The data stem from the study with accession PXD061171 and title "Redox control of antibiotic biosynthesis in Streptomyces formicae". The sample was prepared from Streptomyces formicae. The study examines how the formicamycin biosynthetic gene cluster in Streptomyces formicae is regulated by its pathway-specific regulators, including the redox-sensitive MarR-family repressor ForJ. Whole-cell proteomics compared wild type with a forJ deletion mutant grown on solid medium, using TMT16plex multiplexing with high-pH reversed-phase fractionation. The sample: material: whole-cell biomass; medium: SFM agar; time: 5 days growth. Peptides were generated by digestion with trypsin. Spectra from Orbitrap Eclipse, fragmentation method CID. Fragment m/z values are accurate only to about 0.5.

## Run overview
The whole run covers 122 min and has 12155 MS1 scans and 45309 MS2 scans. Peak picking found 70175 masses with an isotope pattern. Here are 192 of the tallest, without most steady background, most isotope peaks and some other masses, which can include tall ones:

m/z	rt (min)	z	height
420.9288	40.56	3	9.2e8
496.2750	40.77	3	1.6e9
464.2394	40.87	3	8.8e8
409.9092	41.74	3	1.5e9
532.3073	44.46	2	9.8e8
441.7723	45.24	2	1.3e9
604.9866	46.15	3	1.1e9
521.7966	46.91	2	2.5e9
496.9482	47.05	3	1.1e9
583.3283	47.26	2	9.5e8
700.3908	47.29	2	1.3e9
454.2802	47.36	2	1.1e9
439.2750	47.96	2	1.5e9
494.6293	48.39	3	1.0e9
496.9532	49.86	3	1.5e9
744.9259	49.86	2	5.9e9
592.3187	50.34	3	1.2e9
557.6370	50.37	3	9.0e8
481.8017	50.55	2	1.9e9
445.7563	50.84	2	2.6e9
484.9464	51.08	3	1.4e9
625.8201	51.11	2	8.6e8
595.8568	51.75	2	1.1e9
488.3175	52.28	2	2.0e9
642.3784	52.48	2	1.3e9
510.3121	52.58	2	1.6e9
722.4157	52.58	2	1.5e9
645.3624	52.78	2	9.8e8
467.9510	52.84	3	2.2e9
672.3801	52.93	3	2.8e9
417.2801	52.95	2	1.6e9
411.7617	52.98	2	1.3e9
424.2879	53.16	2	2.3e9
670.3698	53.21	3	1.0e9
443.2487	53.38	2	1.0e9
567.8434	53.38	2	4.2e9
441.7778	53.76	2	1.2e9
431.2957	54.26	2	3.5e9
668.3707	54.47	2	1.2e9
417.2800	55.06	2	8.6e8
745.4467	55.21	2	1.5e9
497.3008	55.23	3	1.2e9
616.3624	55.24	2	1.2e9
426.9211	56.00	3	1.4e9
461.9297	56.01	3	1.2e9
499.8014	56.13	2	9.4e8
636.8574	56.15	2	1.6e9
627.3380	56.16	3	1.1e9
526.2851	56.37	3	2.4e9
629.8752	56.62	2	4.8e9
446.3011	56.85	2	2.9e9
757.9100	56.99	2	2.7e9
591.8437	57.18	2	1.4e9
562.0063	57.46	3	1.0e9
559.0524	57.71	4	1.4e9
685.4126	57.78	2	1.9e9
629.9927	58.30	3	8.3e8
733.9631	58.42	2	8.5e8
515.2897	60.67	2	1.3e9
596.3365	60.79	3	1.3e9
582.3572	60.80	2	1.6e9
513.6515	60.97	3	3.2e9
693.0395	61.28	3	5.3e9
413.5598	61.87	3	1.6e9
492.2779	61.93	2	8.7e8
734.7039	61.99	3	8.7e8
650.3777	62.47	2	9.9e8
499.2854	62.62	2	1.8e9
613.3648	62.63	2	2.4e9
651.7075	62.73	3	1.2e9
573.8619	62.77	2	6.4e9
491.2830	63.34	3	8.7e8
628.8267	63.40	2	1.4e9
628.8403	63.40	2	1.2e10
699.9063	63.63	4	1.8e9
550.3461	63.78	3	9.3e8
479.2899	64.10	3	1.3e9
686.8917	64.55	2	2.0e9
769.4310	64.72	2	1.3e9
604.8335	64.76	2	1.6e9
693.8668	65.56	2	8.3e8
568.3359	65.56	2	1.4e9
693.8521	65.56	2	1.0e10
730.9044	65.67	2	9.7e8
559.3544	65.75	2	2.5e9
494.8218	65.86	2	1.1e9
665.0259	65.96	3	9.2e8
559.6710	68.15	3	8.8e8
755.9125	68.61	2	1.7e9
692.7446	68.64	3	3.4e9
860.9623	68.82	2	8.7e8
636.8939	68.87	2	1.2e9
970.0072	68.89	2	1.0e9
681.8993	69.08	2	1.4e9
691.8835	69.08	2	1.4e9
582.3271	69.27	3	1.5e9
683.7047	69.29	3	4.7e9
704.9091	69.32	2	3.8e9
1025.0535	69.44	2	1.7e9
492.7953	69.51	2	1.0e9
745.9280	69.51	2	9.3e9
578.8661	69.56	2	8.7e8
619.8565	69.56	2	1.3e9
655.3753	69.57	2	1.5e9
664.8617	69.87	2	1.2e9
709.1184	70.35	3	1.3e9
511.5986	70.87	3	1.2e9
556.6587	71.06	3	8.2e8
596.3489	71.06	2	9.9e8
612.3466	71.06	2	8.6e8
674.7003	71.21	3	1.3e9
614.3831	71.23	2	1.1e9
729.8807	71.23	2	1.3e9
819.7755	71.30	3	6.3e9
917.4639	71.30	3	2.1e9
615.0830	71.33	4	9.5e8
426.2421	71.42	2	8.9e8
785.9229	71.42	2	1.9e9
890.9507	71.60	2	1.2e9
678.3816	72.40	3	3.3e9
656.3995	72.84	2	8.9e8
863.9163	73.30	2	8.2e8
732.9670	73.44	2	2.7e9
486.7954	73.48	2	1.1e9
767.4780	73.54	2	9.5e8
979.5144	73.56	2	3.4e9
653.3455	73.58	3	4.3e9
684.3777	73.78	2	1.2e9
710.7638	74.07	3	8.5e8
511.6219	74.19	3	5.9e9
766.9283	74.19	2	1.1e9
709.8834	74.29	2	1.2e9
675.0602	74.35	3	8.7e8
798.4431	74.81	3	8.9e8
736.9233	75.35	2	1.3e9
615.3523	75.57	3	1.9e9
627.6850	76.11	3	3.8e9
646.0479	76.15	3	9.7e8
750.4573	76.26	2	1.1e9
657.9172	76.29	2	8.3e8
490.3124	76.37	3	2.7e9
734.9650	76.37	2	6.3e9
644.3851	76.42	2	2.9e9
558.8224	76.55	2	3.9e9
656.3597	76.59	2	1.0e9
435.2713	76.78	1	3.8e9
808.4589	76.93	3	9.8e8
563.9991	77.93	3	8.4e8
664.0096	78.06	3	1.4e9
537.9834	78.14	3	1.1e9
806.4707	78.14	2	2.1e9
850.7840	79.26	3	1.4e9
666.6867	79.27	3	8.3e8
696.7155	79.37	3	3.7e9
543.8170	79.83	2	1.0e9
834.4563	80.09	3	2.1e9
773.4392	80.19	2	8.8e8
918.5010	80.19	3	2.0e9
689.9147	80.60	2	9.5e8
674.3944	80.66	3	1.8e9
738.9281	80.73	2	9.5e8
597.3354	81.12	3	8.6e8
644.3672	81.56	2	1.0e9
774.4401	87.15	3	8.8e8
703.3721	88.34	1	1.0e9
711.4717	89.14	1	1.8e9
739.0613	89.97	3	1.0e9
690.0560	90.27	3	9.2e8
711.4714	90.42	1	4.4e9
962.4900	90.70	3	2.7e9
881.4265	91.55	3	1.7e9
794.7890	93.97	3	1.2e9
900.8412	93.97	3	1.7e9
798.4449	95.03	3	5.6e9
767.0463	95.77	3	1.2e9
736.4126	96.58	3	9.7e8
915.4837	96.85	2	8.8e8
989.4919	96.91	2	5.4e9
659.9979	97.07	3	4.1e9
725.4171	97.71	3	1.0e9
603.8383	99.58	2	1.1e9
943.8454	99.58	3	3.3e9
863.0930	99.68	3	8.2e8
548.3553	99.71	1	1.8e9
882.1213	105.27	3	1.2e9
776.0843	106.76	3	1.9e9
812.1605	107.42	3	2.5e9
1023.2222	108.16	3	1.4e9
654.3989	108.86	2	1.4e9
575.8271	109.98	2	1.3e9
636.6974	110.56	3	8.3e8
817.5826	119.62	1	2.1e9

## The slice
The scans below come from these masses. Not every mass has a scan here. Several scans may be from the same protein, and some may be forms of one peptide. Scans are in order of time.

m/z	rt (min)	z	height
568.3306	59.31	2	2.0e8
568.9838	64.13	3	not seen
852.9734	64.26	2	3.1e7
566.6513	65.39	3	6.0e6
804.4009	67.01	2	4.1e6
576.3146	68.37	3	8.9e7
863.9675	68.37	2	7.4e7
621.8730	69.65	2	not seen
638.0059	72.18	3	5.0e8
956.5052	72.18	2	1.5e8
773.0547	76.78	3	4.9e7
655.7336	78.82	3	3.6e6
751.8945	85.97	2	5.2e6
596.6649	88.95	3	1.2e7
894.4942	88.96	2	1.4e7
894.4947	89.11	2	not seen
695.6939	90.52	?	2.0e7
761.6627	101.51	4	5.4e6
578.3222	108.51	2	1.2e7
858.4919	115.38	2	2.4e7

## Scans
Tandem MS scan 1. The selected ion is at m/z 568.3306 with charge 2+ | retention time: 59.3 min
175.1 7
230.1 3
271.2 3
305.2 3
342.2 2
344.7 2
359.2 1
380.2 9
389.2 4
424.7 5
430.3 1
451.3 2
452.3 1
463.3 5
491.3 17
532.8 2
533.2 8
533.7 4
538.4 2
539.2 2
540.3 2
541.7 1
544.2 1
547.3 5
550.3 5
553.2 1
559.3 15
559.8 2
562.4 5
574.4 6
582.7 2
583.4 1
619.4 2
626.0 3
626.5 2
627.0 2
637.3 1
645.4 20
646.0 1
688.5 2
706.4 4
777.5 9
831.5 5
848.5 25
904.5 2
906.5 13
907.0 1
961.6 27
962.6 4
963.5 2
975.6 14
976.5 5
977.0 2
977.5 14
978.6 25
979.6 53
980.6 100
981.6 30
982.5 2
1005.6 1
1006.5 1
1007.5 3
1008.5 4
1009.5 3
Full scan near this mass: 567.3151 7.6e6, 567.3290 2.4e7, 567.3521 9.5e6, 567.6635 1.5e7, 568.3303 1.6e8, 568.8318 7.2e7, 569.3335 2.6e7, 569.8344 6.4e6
Fragment matches: 175.1 is y1 +R, 574.4 is y6, 645.4 is y7 +A, 491.3 is b1 +[TMTpro]-W, 562.4 is b2 +A, 706.4 is b4 +GS, 777.5 is b5 +A, 848.5 is b6 +A, 961.6 is b7 +I, 271.2 is y2-NH3, 342.2 is y3-NH3, 688.5 is b4-H2O, 831.5 is b6-NH3, 463.3 is a1, 559.3 is parent-H2O++, 962.6 is b7 iso1
Proposed peptide: [TMTpro]-WAGSAAIR - 99%
From: Pigment protein (KY5_8117, A0A291QNQ0)

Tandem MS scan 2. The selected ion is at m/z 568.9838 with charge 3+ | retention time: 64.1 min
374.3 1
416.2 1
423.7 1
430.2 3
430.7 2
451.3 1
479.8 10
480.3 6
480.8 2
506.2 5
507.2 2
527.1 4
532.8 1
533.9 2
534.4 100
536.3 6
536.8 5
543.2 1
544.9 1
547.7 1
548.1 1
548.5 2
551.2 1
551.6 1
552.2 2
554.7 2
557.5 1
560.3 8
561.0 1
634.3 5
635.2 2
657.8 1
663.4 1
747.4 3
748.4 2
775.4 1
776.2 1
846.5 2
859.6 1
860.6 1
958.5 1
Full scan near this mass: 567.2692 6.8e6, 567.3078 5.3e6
Fragment matches: 506.2 is y4, 634.3 is y5 +Q, 747.4 is y6 +L, 479.8 is b7++, 536.3 is b8++ +L, 507.2 is y4 iso1, 635.2 is y5 iso1
Proposed peptide: [TMTpro]-ITSGPVVLQNC[Carbamidomethyl]GR - 90%
From: Pigment protein (KY5_8117, A0A291QNQ0)

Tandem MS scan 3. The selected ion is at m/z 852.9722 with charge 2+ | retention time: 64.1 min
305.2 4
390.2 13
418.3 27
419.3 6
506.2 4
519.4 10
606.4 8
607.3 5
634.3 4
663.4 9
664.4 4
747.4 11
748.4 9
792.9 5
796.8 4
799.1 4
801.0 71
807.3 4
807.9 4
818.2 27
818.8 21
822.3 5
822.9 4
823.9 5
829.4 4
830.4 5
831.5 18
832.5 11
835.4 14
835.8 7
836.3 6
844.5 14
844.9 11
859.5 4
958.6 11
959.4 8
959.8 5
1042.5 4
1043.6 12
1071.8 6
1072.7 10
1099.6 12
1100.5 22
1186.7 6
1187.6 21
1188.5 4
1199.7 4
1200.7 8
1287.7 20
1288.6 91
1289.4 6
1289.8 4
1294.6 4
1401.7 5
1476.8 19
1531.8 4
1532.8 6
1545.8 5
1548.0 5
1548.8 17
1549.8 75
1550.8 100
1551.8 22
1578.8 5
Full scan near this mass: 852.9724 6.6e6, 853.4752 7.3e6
The same neutral mass as scan 2, in a different charge state and at about the same time. The peaks in common include that scan's y4, y5 and y6.
Fragment matches: 506.2 is y4, 634.3 is y5 +Q, 747.4 is y6 +L, 1042.5 is y9 +PVV, 1099.6 is y10 +G, 1186.7 is y11 +S, 1287.7 is y12 +T, 418.3 is b1 +[TMTpro]-I, 519.4 is b2 +T, 606.4 is b3 +S, 663.4 is b4 +G, 859.5 is b6 +PV, 958.6 is b7 +V, 1071.8 is b8 +L, 1199.7 is b9 +Q, 829.4 is y7-NH3, 390.2 is a1, 831.5 is a6, 844.9 is parent-NH3++, 419.3 is b1 iso1, 664.4 is b4 iso1
Proposed peptide: [TMTpro]-ITSGPVVLQNC[Carbamidomethyl]GR - 90%
From: Pigment protein (KY5_8117, A0A291QNQ0)

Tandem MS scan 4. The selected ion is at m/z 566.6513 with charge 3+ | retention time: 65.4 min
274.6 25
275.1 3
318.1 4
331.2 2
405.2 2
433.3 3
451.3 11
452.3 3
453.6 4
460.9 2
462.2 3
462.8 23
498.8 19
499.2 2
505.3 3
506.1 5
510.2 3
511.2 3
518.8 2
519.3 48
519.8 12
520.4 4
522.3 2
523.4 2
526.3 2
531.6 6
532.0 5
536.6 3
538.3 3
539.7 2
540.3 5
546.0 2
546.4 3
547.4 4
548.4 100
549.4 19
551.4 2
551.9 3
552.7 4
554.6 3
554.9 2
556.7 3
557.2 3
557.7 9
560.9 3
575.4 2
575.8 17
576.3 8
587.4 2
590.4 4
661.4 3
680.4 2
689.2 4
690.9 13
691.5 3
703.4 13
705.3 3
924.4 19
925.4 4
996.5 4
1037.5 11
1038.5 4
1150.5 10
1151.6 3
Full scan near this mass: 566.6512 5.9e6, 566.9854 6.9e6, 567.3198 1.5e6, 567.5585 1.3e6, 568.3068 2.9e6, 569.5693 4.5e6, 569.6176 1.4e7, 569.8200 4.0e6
Fragment matches: 451.3 is y1 +K[TMTpro], 548.4 is y2 +P, 274.6 is y2++, 661.4 is y3 +L, 331.2 is y3++, 680.4 is b3 +[TMTpro]-QSC[Carbamidomethyl], 924.4 is b5 +ED, 462.8 is b5++, 1037.5 is b6 +L, 519.3 is b6++, 1150.5 is b7 +L, 575.8 is b7++, 452.3 is y1 iso1, 549.4 is y2 iso1, 925.4 is b5 iso1, 1038.5 is b6 iso1, 1151.6 is b7 iso1
Proposed peptide: [TMTpro]-QSC[Carbamidomethyl]EDLLPK[TMTpro] - 99%
From: Integral membrane protein (KY5_4903c, A0A291QDY7)

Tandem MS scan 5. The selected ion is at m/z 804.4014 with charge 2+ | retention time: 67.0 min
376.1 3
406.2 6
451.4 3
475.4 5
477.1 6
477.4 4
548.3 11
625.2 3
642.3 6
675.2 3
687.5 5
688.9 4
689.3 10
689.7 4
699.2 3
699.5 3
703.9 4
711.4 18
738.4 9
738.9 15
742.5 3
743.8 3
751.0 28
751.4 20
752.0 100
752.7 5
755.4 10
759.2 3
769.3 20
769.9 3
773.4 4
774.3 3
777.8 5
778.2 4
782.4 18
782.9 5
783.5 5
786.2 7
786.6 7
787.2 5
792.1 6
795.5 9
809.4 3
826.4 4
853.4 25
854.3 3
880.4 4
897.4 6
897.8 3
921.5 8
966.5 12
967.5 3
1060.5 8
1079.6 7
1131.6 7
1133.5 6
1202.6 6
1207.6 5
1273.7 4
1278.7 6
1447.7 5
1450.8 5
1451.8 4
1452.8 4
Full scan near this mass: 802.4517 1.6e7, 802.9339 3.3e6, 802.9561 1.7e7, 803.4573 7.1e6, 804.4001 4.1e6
Fragment matches: 406.2 is y3 +AC[Carbamidomethyl]R, 477.1 is y4 +A, 548.3 is y5 +A, 711.4 is y6 +Y, 782.4 is y7 +A, 853.4 is y8 +A, 966.5 is y9 +L, 1079.6 is y10 +L, 1207.6 is y11 +Q, 1278.7 is y12 +A, 703.9 is y13++ +Q, 642.3 is b6, 755.4 is b7 +L, 826.4 is b8 +A, 897.4 is b9 +A, 1060.5 is b10 +Y, 1131.6 is b11 +A, 1202.6 is b12 +A, 1273.7 is b13 +A, 738.4 is b7-NH3, 809.4 is b8-NH3, 880.4 is b9-NH3, 795.5 is parent-H2O++, 854.3 is y8 iso1, 967.5 is y9 iso1
Proposed peptide: NSQAQLLAAYAAAC[Carbamidomethyl]R - 99%
From: D-inositol 3-phosphate glycosyltransferase (KY5_0165c, A0A291Q0Y9)

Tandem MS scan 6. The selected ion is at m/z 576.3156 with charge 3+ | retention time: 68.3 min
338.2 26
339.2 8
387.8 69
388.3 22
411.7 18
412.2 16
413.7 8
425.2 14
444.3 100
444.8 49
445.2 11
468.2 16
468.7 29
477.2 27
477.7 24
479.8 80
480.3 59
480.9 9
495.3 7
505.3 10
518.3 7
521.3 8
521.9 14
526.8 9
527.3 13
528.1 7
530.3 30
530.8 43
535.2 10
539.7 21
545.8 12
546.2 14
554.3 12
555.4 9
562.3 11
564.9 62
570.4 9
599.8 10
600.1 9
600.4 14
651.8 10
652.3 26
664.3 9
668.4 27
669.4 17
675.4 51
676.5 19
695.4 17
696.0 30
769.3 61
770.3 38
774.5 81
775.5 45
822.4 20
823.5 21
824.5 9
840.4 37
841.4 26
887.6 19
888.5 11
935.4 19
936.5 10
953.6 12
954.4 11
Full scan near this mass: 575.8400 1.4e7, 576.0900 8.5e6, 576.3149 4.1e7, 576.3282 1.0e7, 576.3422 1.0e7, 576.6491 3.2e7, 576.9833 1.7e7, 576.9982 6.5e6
Fragment matches: 338.2 is y2 +YR, 425.2 is y3 +S, 554.3 is y4 +E, 668.4 is y5 +N, 769.3 is y6 +T, 840.4 is y7 +A, 953.6 is y8 +I, 477.2 is y8++, 526.8 is y9++ +V, 562.3 is b3 +[TMTpro]-AAD, 675.4 is b4 +I, 774.5 is b5 +V, 887.6 is b6 +I, 444.3 is b6++, 479.8 is b7++ +A, 530.3 is b8++ +T, 695.4 is b11++ +NES, 570.4 is parent-H2O+++, 770.3 is y6 iso1, 775.5 is b5 iso1, 841.4 is y7 iso1, 888.5 is b6 iso1
Proposed peptide: [TMTpro]-AADIVIATNESYR - 99%
From: D-inositol 3-phosphate glycosyltransferase (KY5_0165c, A0A291Q0Y9)

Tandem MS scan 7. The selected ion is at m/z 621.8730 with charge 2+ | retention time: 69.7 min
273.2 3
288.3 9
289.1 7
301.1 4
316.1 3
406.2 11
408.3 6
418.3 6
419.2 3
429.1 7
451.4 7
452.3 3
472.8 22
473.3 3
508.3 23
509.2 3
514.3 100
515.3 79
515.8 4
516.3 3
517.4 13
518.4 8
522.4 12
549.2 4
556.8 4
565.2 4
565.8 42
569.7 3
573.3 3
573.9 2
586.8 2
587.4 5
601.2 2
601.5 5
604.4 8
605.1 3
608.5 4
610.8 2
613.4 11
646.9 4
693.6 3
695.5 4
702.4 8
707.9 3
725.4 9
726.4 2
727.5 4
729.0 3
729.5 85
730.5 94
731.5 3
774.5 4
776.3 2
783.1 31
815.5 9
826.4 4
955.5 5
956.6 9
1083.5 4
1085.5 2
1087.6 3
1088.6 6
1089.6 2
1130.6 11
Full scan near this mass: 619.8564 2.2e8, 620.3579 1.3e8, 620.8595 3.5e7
Fragment matches: 288.3 is y2 +LR, 514.3 is y4 +PE, 418.3 is b1 +[TMTpro]-L, 517.4 is b2 +V, 729.5 is b4 +PD, 955.5 is b6 +PE
Proposed peptide: [TMTpro]-LVPDPELR - 40%
From: AAA+ ATPase domain-containing protein (KY5_6468c, A0A291QJ01), if the peptide is right

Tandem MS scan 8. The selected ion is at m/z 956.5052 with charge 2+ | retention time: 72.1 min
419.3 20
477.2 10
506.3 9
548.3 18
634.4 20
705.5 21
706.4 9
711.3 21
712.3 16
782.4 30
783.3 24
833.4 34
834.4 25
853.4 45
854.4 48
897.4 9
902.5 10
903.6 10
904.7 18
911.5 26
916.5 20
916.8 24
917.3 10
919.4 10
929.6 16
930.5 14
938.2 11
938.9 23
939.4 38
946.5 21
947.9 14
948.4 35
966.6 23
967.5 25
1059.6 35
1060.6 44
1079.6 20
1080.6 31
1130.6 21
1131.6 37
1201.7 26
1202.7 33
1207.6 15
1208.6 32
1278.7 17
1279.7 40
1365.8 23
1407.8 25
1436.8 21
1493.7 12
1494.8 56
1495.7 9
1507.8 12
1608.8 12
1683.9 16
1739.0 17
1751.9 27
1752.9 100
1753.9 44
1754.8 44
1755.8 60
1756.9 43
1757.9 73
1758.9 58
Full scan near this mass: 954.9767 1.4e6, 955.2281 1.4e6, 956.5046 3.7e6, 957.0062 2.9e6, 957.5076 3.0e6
Relative to scan 5, the neutral mass is about 304.21 Da heavier. Shared peaks include that scan's y5, y6, y7, y8, y9, y10, y11 and y12. Moved by the same mass: that scan's b6 to 946.5, b7 to 1059.6, b8 to 1130.6, b9 to 1201.7.
Fragment matches: 477.2 is y4, 548.3 is y5 +A, 711.3 is y6 +Y, 782.4 is y7 +A, 853.4 is y8 +A, 966.6 is y9 +L, 1079.6 is y10 +L, 1207.6 is y11 +Q, 1278.7 is y12 +A, 1493.7 is y14 +SQ, 419.3 is b1 +[TMTpro]-N, 506.3 is b2 +S, 634.4 is b3 +Q, 705.5 is b4 +A, 833.4 is b5 +Q, 946.5 is b6 +L, 1059.6 is b7 +L, 1130.6 is b8 +A, 1201.7 is b9 +A, 929.6 is b6-NH3, 1407.8 is a11, 706.4 is b4 iso1
Proposed peptide: [TMTpro]-NSQAQLLAAYAAAC[Carbamidomethyl]R - 99%
From: D-inositol 3-phosphate glycosyltransferase (KY5_0165c, A0A291Q0Y9)

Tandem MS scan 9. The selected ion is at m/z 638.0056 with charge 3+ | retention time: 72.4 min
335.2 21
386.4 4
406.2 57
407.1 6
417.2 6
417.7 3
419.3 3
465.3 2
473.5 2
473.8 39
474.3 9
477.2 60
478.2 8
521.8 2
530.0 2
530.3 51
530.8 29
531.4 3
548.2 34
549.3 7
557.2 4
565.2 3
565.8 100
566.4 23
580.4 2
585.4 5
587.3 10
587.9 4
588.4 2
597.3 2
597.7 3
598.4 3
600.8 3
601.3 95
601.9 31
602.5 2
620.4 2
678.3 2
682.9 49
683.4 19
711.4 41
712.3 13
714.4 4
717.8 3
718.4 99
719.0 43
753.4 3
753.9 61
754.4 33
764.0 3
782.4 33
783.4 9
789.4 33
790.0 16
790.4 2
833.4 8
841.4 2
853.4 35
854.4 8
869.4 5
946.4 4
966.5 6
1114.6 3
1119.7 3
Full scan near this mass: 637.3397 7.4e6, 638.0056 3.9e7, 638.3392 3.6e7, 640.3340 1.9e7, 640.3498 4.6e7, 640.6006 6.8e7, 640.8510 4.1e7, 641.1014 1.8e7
Same neutral mass as scan 8, at another charge and at about the same time. Recurring here: that scan's b1, b5, y4, y5, y6, y7, y8 and y9.
Fragment matches: 335.2 is y2 +C[Carbamidomethyl]R, 406.2 is y3 +A, 477.2 is y4 +A, 548.2 is y5 +A, 711.4 is y6 +Y, 782.4 is y7 +A, 853.4 is y8 +A, 966.5 is y9 +L, 419.3 is b1 +[TMTpro]-N, 833.4 is b5, 530.8 is b7++ +LL, 565.8 is b8++ +A, 601.3 is b9++ +A, 682.9 is b10++ +Y, 718.4 is b11++ +A, 753.9 is b12++ +A, 789.4 is b13++ +A, 869.4 is b14++ +C[Carbamidomethyl], 407.1 is y3 iso1, 478.2 is y4 iso1, 549.3 is y5 iso1, 712.3 is y6 iso1, 783.4 is y7 iso1, 854.4 is y8 iso1
Proposed peptide: [TMTpro]-NSQAQLLAAYAAAC[Carbamidomethyl]R - 99%
From: D-inositol 3-phosphate glycosyltransferase (KY5_0165c, A0A291Q0Y9)

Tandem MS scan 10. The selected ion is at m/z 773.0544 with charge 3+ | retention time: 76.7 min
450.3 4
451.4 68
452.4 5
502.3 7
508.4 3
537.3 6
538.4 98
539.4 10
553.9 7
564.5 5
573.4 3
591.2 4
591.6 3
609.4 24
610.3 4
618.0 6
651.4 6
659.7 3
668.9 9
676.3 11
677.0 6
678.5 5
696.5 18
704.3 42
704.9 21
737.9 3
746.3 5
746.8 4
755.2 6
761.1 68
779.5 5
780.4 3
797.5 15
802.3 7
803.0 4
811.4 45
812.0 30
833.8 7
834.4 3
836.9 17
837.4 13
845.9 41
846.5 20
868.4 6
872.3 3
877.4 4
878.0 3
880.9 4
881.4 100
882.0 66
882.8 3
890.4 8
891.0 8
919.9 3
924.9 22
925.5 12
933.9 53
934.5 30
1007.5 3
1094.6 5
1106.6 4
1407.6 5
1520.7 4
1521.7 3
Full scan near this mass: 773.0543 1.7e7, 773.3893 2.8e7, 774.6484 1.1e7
Fragment matches: 451.4 is y1 +K[TMTpro], 538.4 is y2 +S, 609.4 is y3 +A, 696.5 is y4 +S, 797.5 is y5 +T, 746.3 is b3 +[TMTpro]-DYY, 1007.5 is b5 +TC[Carbamidomethyl], 1106.6 is b6 +V, 668.9 is b8++ +DD, 1407.6 is b9 +A, 704.3 is b9++, 1520.7 is b10 +L, 761.1 is b10++, 811.4 is b11++ +T, 890.4 is b13++ +SA, 933.9 is b14++ +S, 678.5 is y4-H2O, 779.5 is y5-H2O, 845.9 is b12-H2O++, 881.4 is b13-H2O++, 924.9 is b14-H2O++, 452.4 is y1 iso1, 539.4 is y2 iso1, 610.3 is y3 iso1, 780.4 is y5-H2O iso1, 1521.7 is b10 iso1
Proposed peptide: [TMTpro]-DYYTC[Carbamidomethyl]VDDALTSASK[TMTpro] - 99%
From: Integral membrane protein (KY5_4903c, A0A291QDY7)

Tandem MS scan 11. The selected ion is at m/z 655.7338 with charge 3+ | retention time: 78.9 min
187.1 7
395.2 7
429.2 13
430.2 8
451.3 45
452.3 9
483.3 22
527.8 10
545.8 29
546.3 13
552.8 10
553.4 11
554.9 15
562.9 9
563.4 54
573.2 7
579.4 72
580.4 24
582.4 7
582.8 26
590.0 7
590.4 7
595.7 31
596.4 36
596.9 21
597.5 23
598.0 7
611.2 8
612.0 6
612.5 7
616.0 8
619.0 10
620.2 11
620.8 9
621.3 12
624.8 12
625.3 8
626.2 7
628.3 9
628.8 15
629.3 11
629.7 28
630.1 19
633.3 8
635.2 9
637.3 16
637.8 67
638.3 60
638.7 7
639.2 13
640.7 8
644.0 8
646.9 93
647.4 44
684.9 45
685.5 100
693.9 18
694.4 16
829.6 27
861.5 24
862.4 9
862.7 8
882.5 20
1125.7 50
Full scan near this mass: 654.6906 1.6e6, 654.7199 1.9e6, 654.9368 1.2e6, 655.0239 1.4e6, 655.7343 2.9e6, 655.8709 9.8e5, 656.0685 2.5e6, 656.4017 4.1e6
Fragment matches: 451.3 is y1 +K[TMTpro], 579.4 is y2 +Q, 552.8 is y7++, 861.5 is b6, 637.8 is b10++, 693.9 is b11++ +L, 630.1 is y9-H2O++, 684.9 is b11-H2O++, 452.3 is y1 iso1, 580.4 is y2 iso1, 862.4 is b6 iso1
Proposed peptide: [TMTpro]-TGLITAPVDTLQK[TMTpro] - 90%
From: Regulator of the mannose operon, ManO (KY5_3191c, A0A291Q942)

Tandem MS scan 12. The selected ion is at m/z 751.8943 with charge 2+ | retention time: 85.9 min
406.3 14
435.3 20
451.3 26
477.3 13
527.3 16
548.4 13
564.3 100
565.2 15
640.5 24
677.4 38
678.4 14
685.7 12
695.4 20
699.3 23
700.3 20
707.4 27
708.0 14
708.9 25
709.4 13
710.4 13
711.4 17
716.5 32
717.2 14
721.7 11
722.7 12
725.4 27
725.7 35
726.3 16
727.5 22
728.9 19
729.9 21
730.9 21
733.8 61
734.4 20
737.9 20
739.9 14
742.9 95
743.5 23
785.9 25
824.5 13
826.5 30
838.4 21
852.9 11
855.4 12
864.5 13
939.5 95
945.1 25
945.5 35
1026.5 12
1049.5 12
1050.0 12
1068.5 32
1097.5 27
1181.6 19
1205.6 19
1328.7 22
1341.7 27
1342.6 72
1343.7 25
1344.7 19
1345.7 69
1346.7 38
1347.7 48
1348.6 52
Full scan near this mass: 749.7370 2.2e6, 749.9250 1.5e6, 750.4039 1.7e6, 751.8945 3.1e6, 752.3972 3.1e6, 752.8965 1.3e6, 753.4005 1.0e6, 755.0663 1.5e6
Fragment matches: 435.3 is y3 +LFR, 564.3 is y4 +E, 826.5 is y6 +FD, 1026.5 is y8 +AE, 1097.5 is y9 +A, 406.3 is b1 +[TMTpro]-T, 477.3 is b2 +A, 548.4 is b3 +A, 677.4 is b4 +E, 824.5 is b5 +F, 939.5 is b6 +D, 1068.5 is b7 +E, 1181.6 is b8 +L, 1328.7 is b9 +F, 742.9 is parent-H2O++, 565.2 is y4 iso1, 678.4 is b4 iso1
Proposed peptide: [TMTpro]-TAAEFDELFR - 99%
From: O-methyltransferase (KY5_2302c, A0A291Q6A4)

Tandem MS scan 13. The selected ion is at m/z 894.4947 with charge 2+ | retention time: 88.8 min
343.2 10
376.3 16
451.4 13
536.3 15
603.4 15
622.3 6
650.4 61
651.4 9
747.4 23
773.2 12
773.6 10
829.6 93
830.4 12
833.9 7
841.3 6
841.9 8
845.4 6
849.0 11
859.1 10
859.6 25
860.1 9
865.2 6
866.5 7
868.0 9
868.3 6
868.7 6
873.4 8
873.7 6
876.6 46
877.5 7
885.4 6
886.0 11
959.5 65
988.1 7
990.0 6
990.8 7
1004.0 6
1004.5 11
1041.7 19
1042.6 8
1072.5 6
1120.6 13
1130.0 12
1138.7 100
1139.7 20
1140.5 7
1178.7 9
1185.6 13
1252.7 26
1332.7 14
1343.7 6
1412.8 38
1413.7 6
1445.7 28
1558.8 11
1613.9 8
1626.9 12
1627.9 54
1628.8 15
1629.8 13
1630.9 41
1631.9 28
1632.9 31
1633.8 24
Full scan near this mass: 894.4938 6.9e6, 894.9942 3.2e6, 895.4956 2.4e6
Fragment matches: 343.2 is y3 +PAR, 603.4 is y5 +FL, 829.6 is y7 +LL, 1041.7 is y9 +PD, 1138.7 is y10 +P, 1252.7 is y11 +N, 1412.8 is y12 +C[Carbamidomethyl], 376.3 is b1 +[TMTpro]-A, 536.3 is b2 +C[Carbamidomethyl], 650.4 is b3 +N, 747.4 is b4 +P, 959.5 is b6 +PD, 1072.5 is b7 +L, 1185.6 is b8 +L, 1332.7 is b9 +F, 1445.7 is b10 +L, 1613.9 is b12 +PA, 1120.6 is y10-H2O, 622.3 is a3, 885.4 is parent-H2O++, 651.4 is b3 iso1, 830.4 is y7 iso1, 1042.6 is y9 iso1, 1139.7 is y10 iso1, 1413.7 is y12 iso1
Proposed peptide: [TMTpro]-AC[Carbamidomethyl]NPPDLLFLPAR - 99%
From: D-inositol 3-phosphate glycosyltransferase (KY5_0165c, A0A291Q0Y9)

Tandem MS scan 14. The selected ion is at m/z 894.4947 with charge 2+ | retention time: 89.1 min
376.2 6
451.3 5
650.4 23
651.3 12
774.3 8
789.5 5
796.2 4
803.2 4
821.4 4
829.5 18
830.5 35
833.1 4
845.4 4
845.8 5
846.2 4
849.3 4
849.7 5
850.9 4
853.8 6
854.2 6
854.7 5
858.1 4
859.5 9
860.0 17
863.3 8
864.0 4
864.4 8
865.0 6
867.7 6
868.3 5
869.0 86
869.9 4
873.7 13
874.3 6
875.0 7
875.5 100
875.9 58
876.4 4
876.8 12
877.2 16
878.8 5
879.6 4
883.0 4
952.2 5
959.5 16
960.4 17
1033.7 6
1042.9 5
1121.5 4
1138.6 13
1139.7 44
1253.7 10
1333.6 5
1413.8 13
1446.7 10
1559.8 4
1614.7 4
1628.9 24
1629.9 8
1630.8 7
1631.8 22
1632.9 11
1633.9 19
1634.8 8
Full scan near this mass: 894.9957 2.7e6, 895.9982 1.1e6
Fragment matches: nothing assigned
Proposed peptide: no confident match

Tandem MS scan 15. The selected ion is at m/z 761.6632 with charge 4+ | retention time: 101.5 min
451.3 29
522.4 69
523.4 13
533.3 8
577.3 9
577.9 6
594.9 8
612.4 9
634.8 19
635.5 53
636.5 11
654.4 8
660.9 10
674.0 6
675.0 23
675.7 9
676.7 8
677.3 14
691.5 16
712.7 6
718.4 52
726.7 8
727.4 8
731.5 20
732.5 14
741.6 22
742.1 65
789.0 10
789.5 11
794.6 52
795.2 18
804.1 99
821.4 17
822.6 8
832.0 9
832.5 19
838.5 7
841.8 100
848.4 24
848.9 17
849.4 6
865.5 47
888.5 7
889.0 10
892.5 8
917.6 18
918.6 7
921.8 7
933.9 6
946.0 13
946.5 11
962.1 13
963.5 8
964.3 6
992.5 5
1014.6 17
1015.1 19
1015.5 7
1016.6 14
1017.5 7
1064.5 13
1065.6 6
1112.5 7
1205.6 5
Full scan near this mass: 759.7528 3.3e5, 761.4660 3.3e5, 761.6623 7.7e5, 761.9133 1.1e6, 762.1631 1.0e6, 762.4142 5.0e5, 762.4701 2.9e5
Fragment matches: 451.3 is y1 +K[TMTpro], 522.4 is y2 +A, 635.5 is y3 +L, 821.4 is y4 +W, 892.5 is y5 +A, 675.0 is y9++, 832.0 is y12++ +AQD, 888.5 is y13++ +I, 946.0 is y14++ +D, 1014.6 is y15++ +H, 533.3 is b2 +[TMTpro]-LD, 731.5 is b4 +VV, 917.6 is b5 +W, 1016.6 is b6 +V, 577.3 is b7++ +H, 634.8 is b8++ +D, 691.5 is b9++ +I, 727.4 is b10++ +A, 848.4 is b12++ +QD, 742.1 is b17+++, 841.8 is b19+++ +WL, 865.5 is b20+++ +A, 718.4 is b16+++ or b10-H2O++, 1064.5 is y7 or y16++, 523.4 is y2 iso1, 636.5 is y3 iso1, 822.6 is y4 iso1, 918.6 is b5 iso1, 1017.5 is b6 iso1
Proposed peptide: [TMTpro]-LDVVWVHDIAQDFHGDAWLAK[TMTpro] - 99%
From: D-threo-aldose 1-dehydrogenase (KY5_0078, A0A291Q0S1)

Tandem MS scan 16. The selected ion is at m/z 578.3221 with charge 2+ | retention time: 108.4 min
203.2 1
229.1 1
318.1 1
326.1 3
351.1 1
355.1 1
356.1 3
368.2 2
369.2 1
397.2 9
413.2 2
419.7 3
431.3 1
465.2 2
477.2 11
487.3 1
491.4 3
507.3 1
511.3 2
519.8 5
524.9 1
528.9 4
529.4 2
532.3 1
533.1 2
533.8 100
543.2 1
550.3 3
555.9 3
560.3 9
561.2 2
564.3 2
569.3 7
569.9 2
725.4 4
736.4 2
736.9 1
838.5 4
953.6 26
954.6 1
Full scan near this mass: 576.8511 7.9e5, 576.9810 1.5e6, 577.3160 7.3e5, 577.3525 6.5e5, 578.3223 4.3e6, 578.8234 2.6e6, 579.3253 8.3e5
Fragment matches: 491.4 is b1 +[TMTpro]-W, 725.4 is b3 +SF, 838.5 is b4 +L, 953.6 is b5 +D, 550.3 is a2, 560.3 is b2-H2O or y5-H2O, 569.3 is parent-H2O++, 954.6 is b5 iso1
Proposed peptide: [TMTpro]-WSFLDLA - 98%
From: Pigment protein (KY5_8117, A0A291QNQ0)

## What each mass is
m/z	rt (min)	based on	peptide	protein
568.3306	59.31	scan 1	[TMTpro]-WAGSAAIR	Pigment protein (A0A291QNQ0)
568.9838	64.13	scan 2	[TMTpro]-ITSGPVVLQNC[Carbamidomethyl]GR	Pigment protein (A0A291QNQ0)
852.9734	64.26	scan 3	[TMTpro]-ITSGPVVLQNC[Carbamidomethyl]GR	Pigment protein (A0A291QNQ0)
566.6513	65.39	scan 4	[TMTpro]-QSC[Carbamidomethyl]EDLLPK[TMTpro]	Integral membrane protein (A0A291QDY7)
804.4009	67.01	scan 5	NSQAQLLAAYAAAC[Carbamidomethyl]R	D-inositol 3-phosphate glycosyltransferase (A0A291Q0Y9)
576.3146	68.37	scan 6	[TMTpro]-AADIVIATNESYR	D-inositol 3-phosphate glycosyltransferase (A0A291Q0Y9)
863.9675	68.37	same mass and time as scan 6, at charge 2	[TMTpro]-AADIVIATNESYR	D-inositol 3-phosphate glycosyltransferase (A0A291Q0Y9)
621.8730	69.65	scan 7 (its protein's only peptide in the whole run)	[TMTpro]-LVPDPELR (only a guess)	AAA+ ATPase domain-containing protein (A0A291QJ01), if the peptide is right (rests on one peptide)
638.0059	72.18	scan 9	[TMTpro]-NSQAQLLAAYAAAC[Carbamidomethyl]R	D-inositol 3-phosphate glycosyltransferase (A0A291Q0Y9)
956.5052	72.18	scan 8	[TMTpro]-NSQAQLLAAYAAAC[Carbamidomethyl]R	D-inositol 3-phosphate glycosyltransferase (A0A291Q0Y9)
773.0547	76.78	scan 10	[TMTpro]-DYYTC[Carbamidomethyl]VDDALTSASK[TMTpro]	Integral membrane protein (A0A291QDY7)
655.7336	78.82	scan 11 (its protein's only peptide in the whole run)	[TMTpro]-TGLITAPVDTLQK[TMTpro]	Regulator of the mannose operon, ManO (A0A291Q942) (rests on one peptide)
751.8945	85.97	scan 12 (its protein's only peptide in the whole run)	[TMTpro]-TAAEFDELFR	O-methyltransferase (A0A291Q6A4) (rests on one peptide)
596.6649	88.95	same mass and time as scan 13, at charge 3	[TMTpro]-AC[Carbamidomethyl]NPPDLLFLPAR	D-inositol 3-phosphate glycosyltransferase (A0A291Q0Y9)
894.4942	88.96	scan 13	[TMTpro]-AC[Carbamidomethyl]NPPDLLFLPAR	D-inositol 3-phosphate glycosyltransferase (A0A291Q0Y9)
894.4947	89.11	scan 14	no label	-
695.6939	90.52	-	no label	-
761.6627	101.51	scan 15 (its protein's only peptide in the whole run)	[TMTpro]-LDVVWVHDIAQDFHGDAWLAK[TMTpro]	D-threo-aldose 1-dehydrogenase (A0A291Q0S1) (rests on one peptide)
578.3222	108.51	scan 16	[TMTpro]-WSFLDLA	Pigment protein (A0A291QNQ0)
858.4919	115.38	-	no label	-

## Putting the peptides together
- Scans 1, 2, 3 and 16: 3 peptides of Pigment protein (KY5_8117, A0A291QNQ0). These scans cover residues 338-345, 363-375 and 386-392 of its 392 residues.
- Scans 4 and 10: 2 peptides of Integral membrane protein (KY5_4903c, A0A291QDY7). These scans cover residues 222-245 of its 256 residues.
- Scans 5, 6, 8, 9 and 13: 3 peptides of D-inositol 3-phosphate glycosyltransferase (KY5_0165c, A0A291Q0Y9). These scans cover residues 108-120, 166-178 and 388-402 of its 421 residues.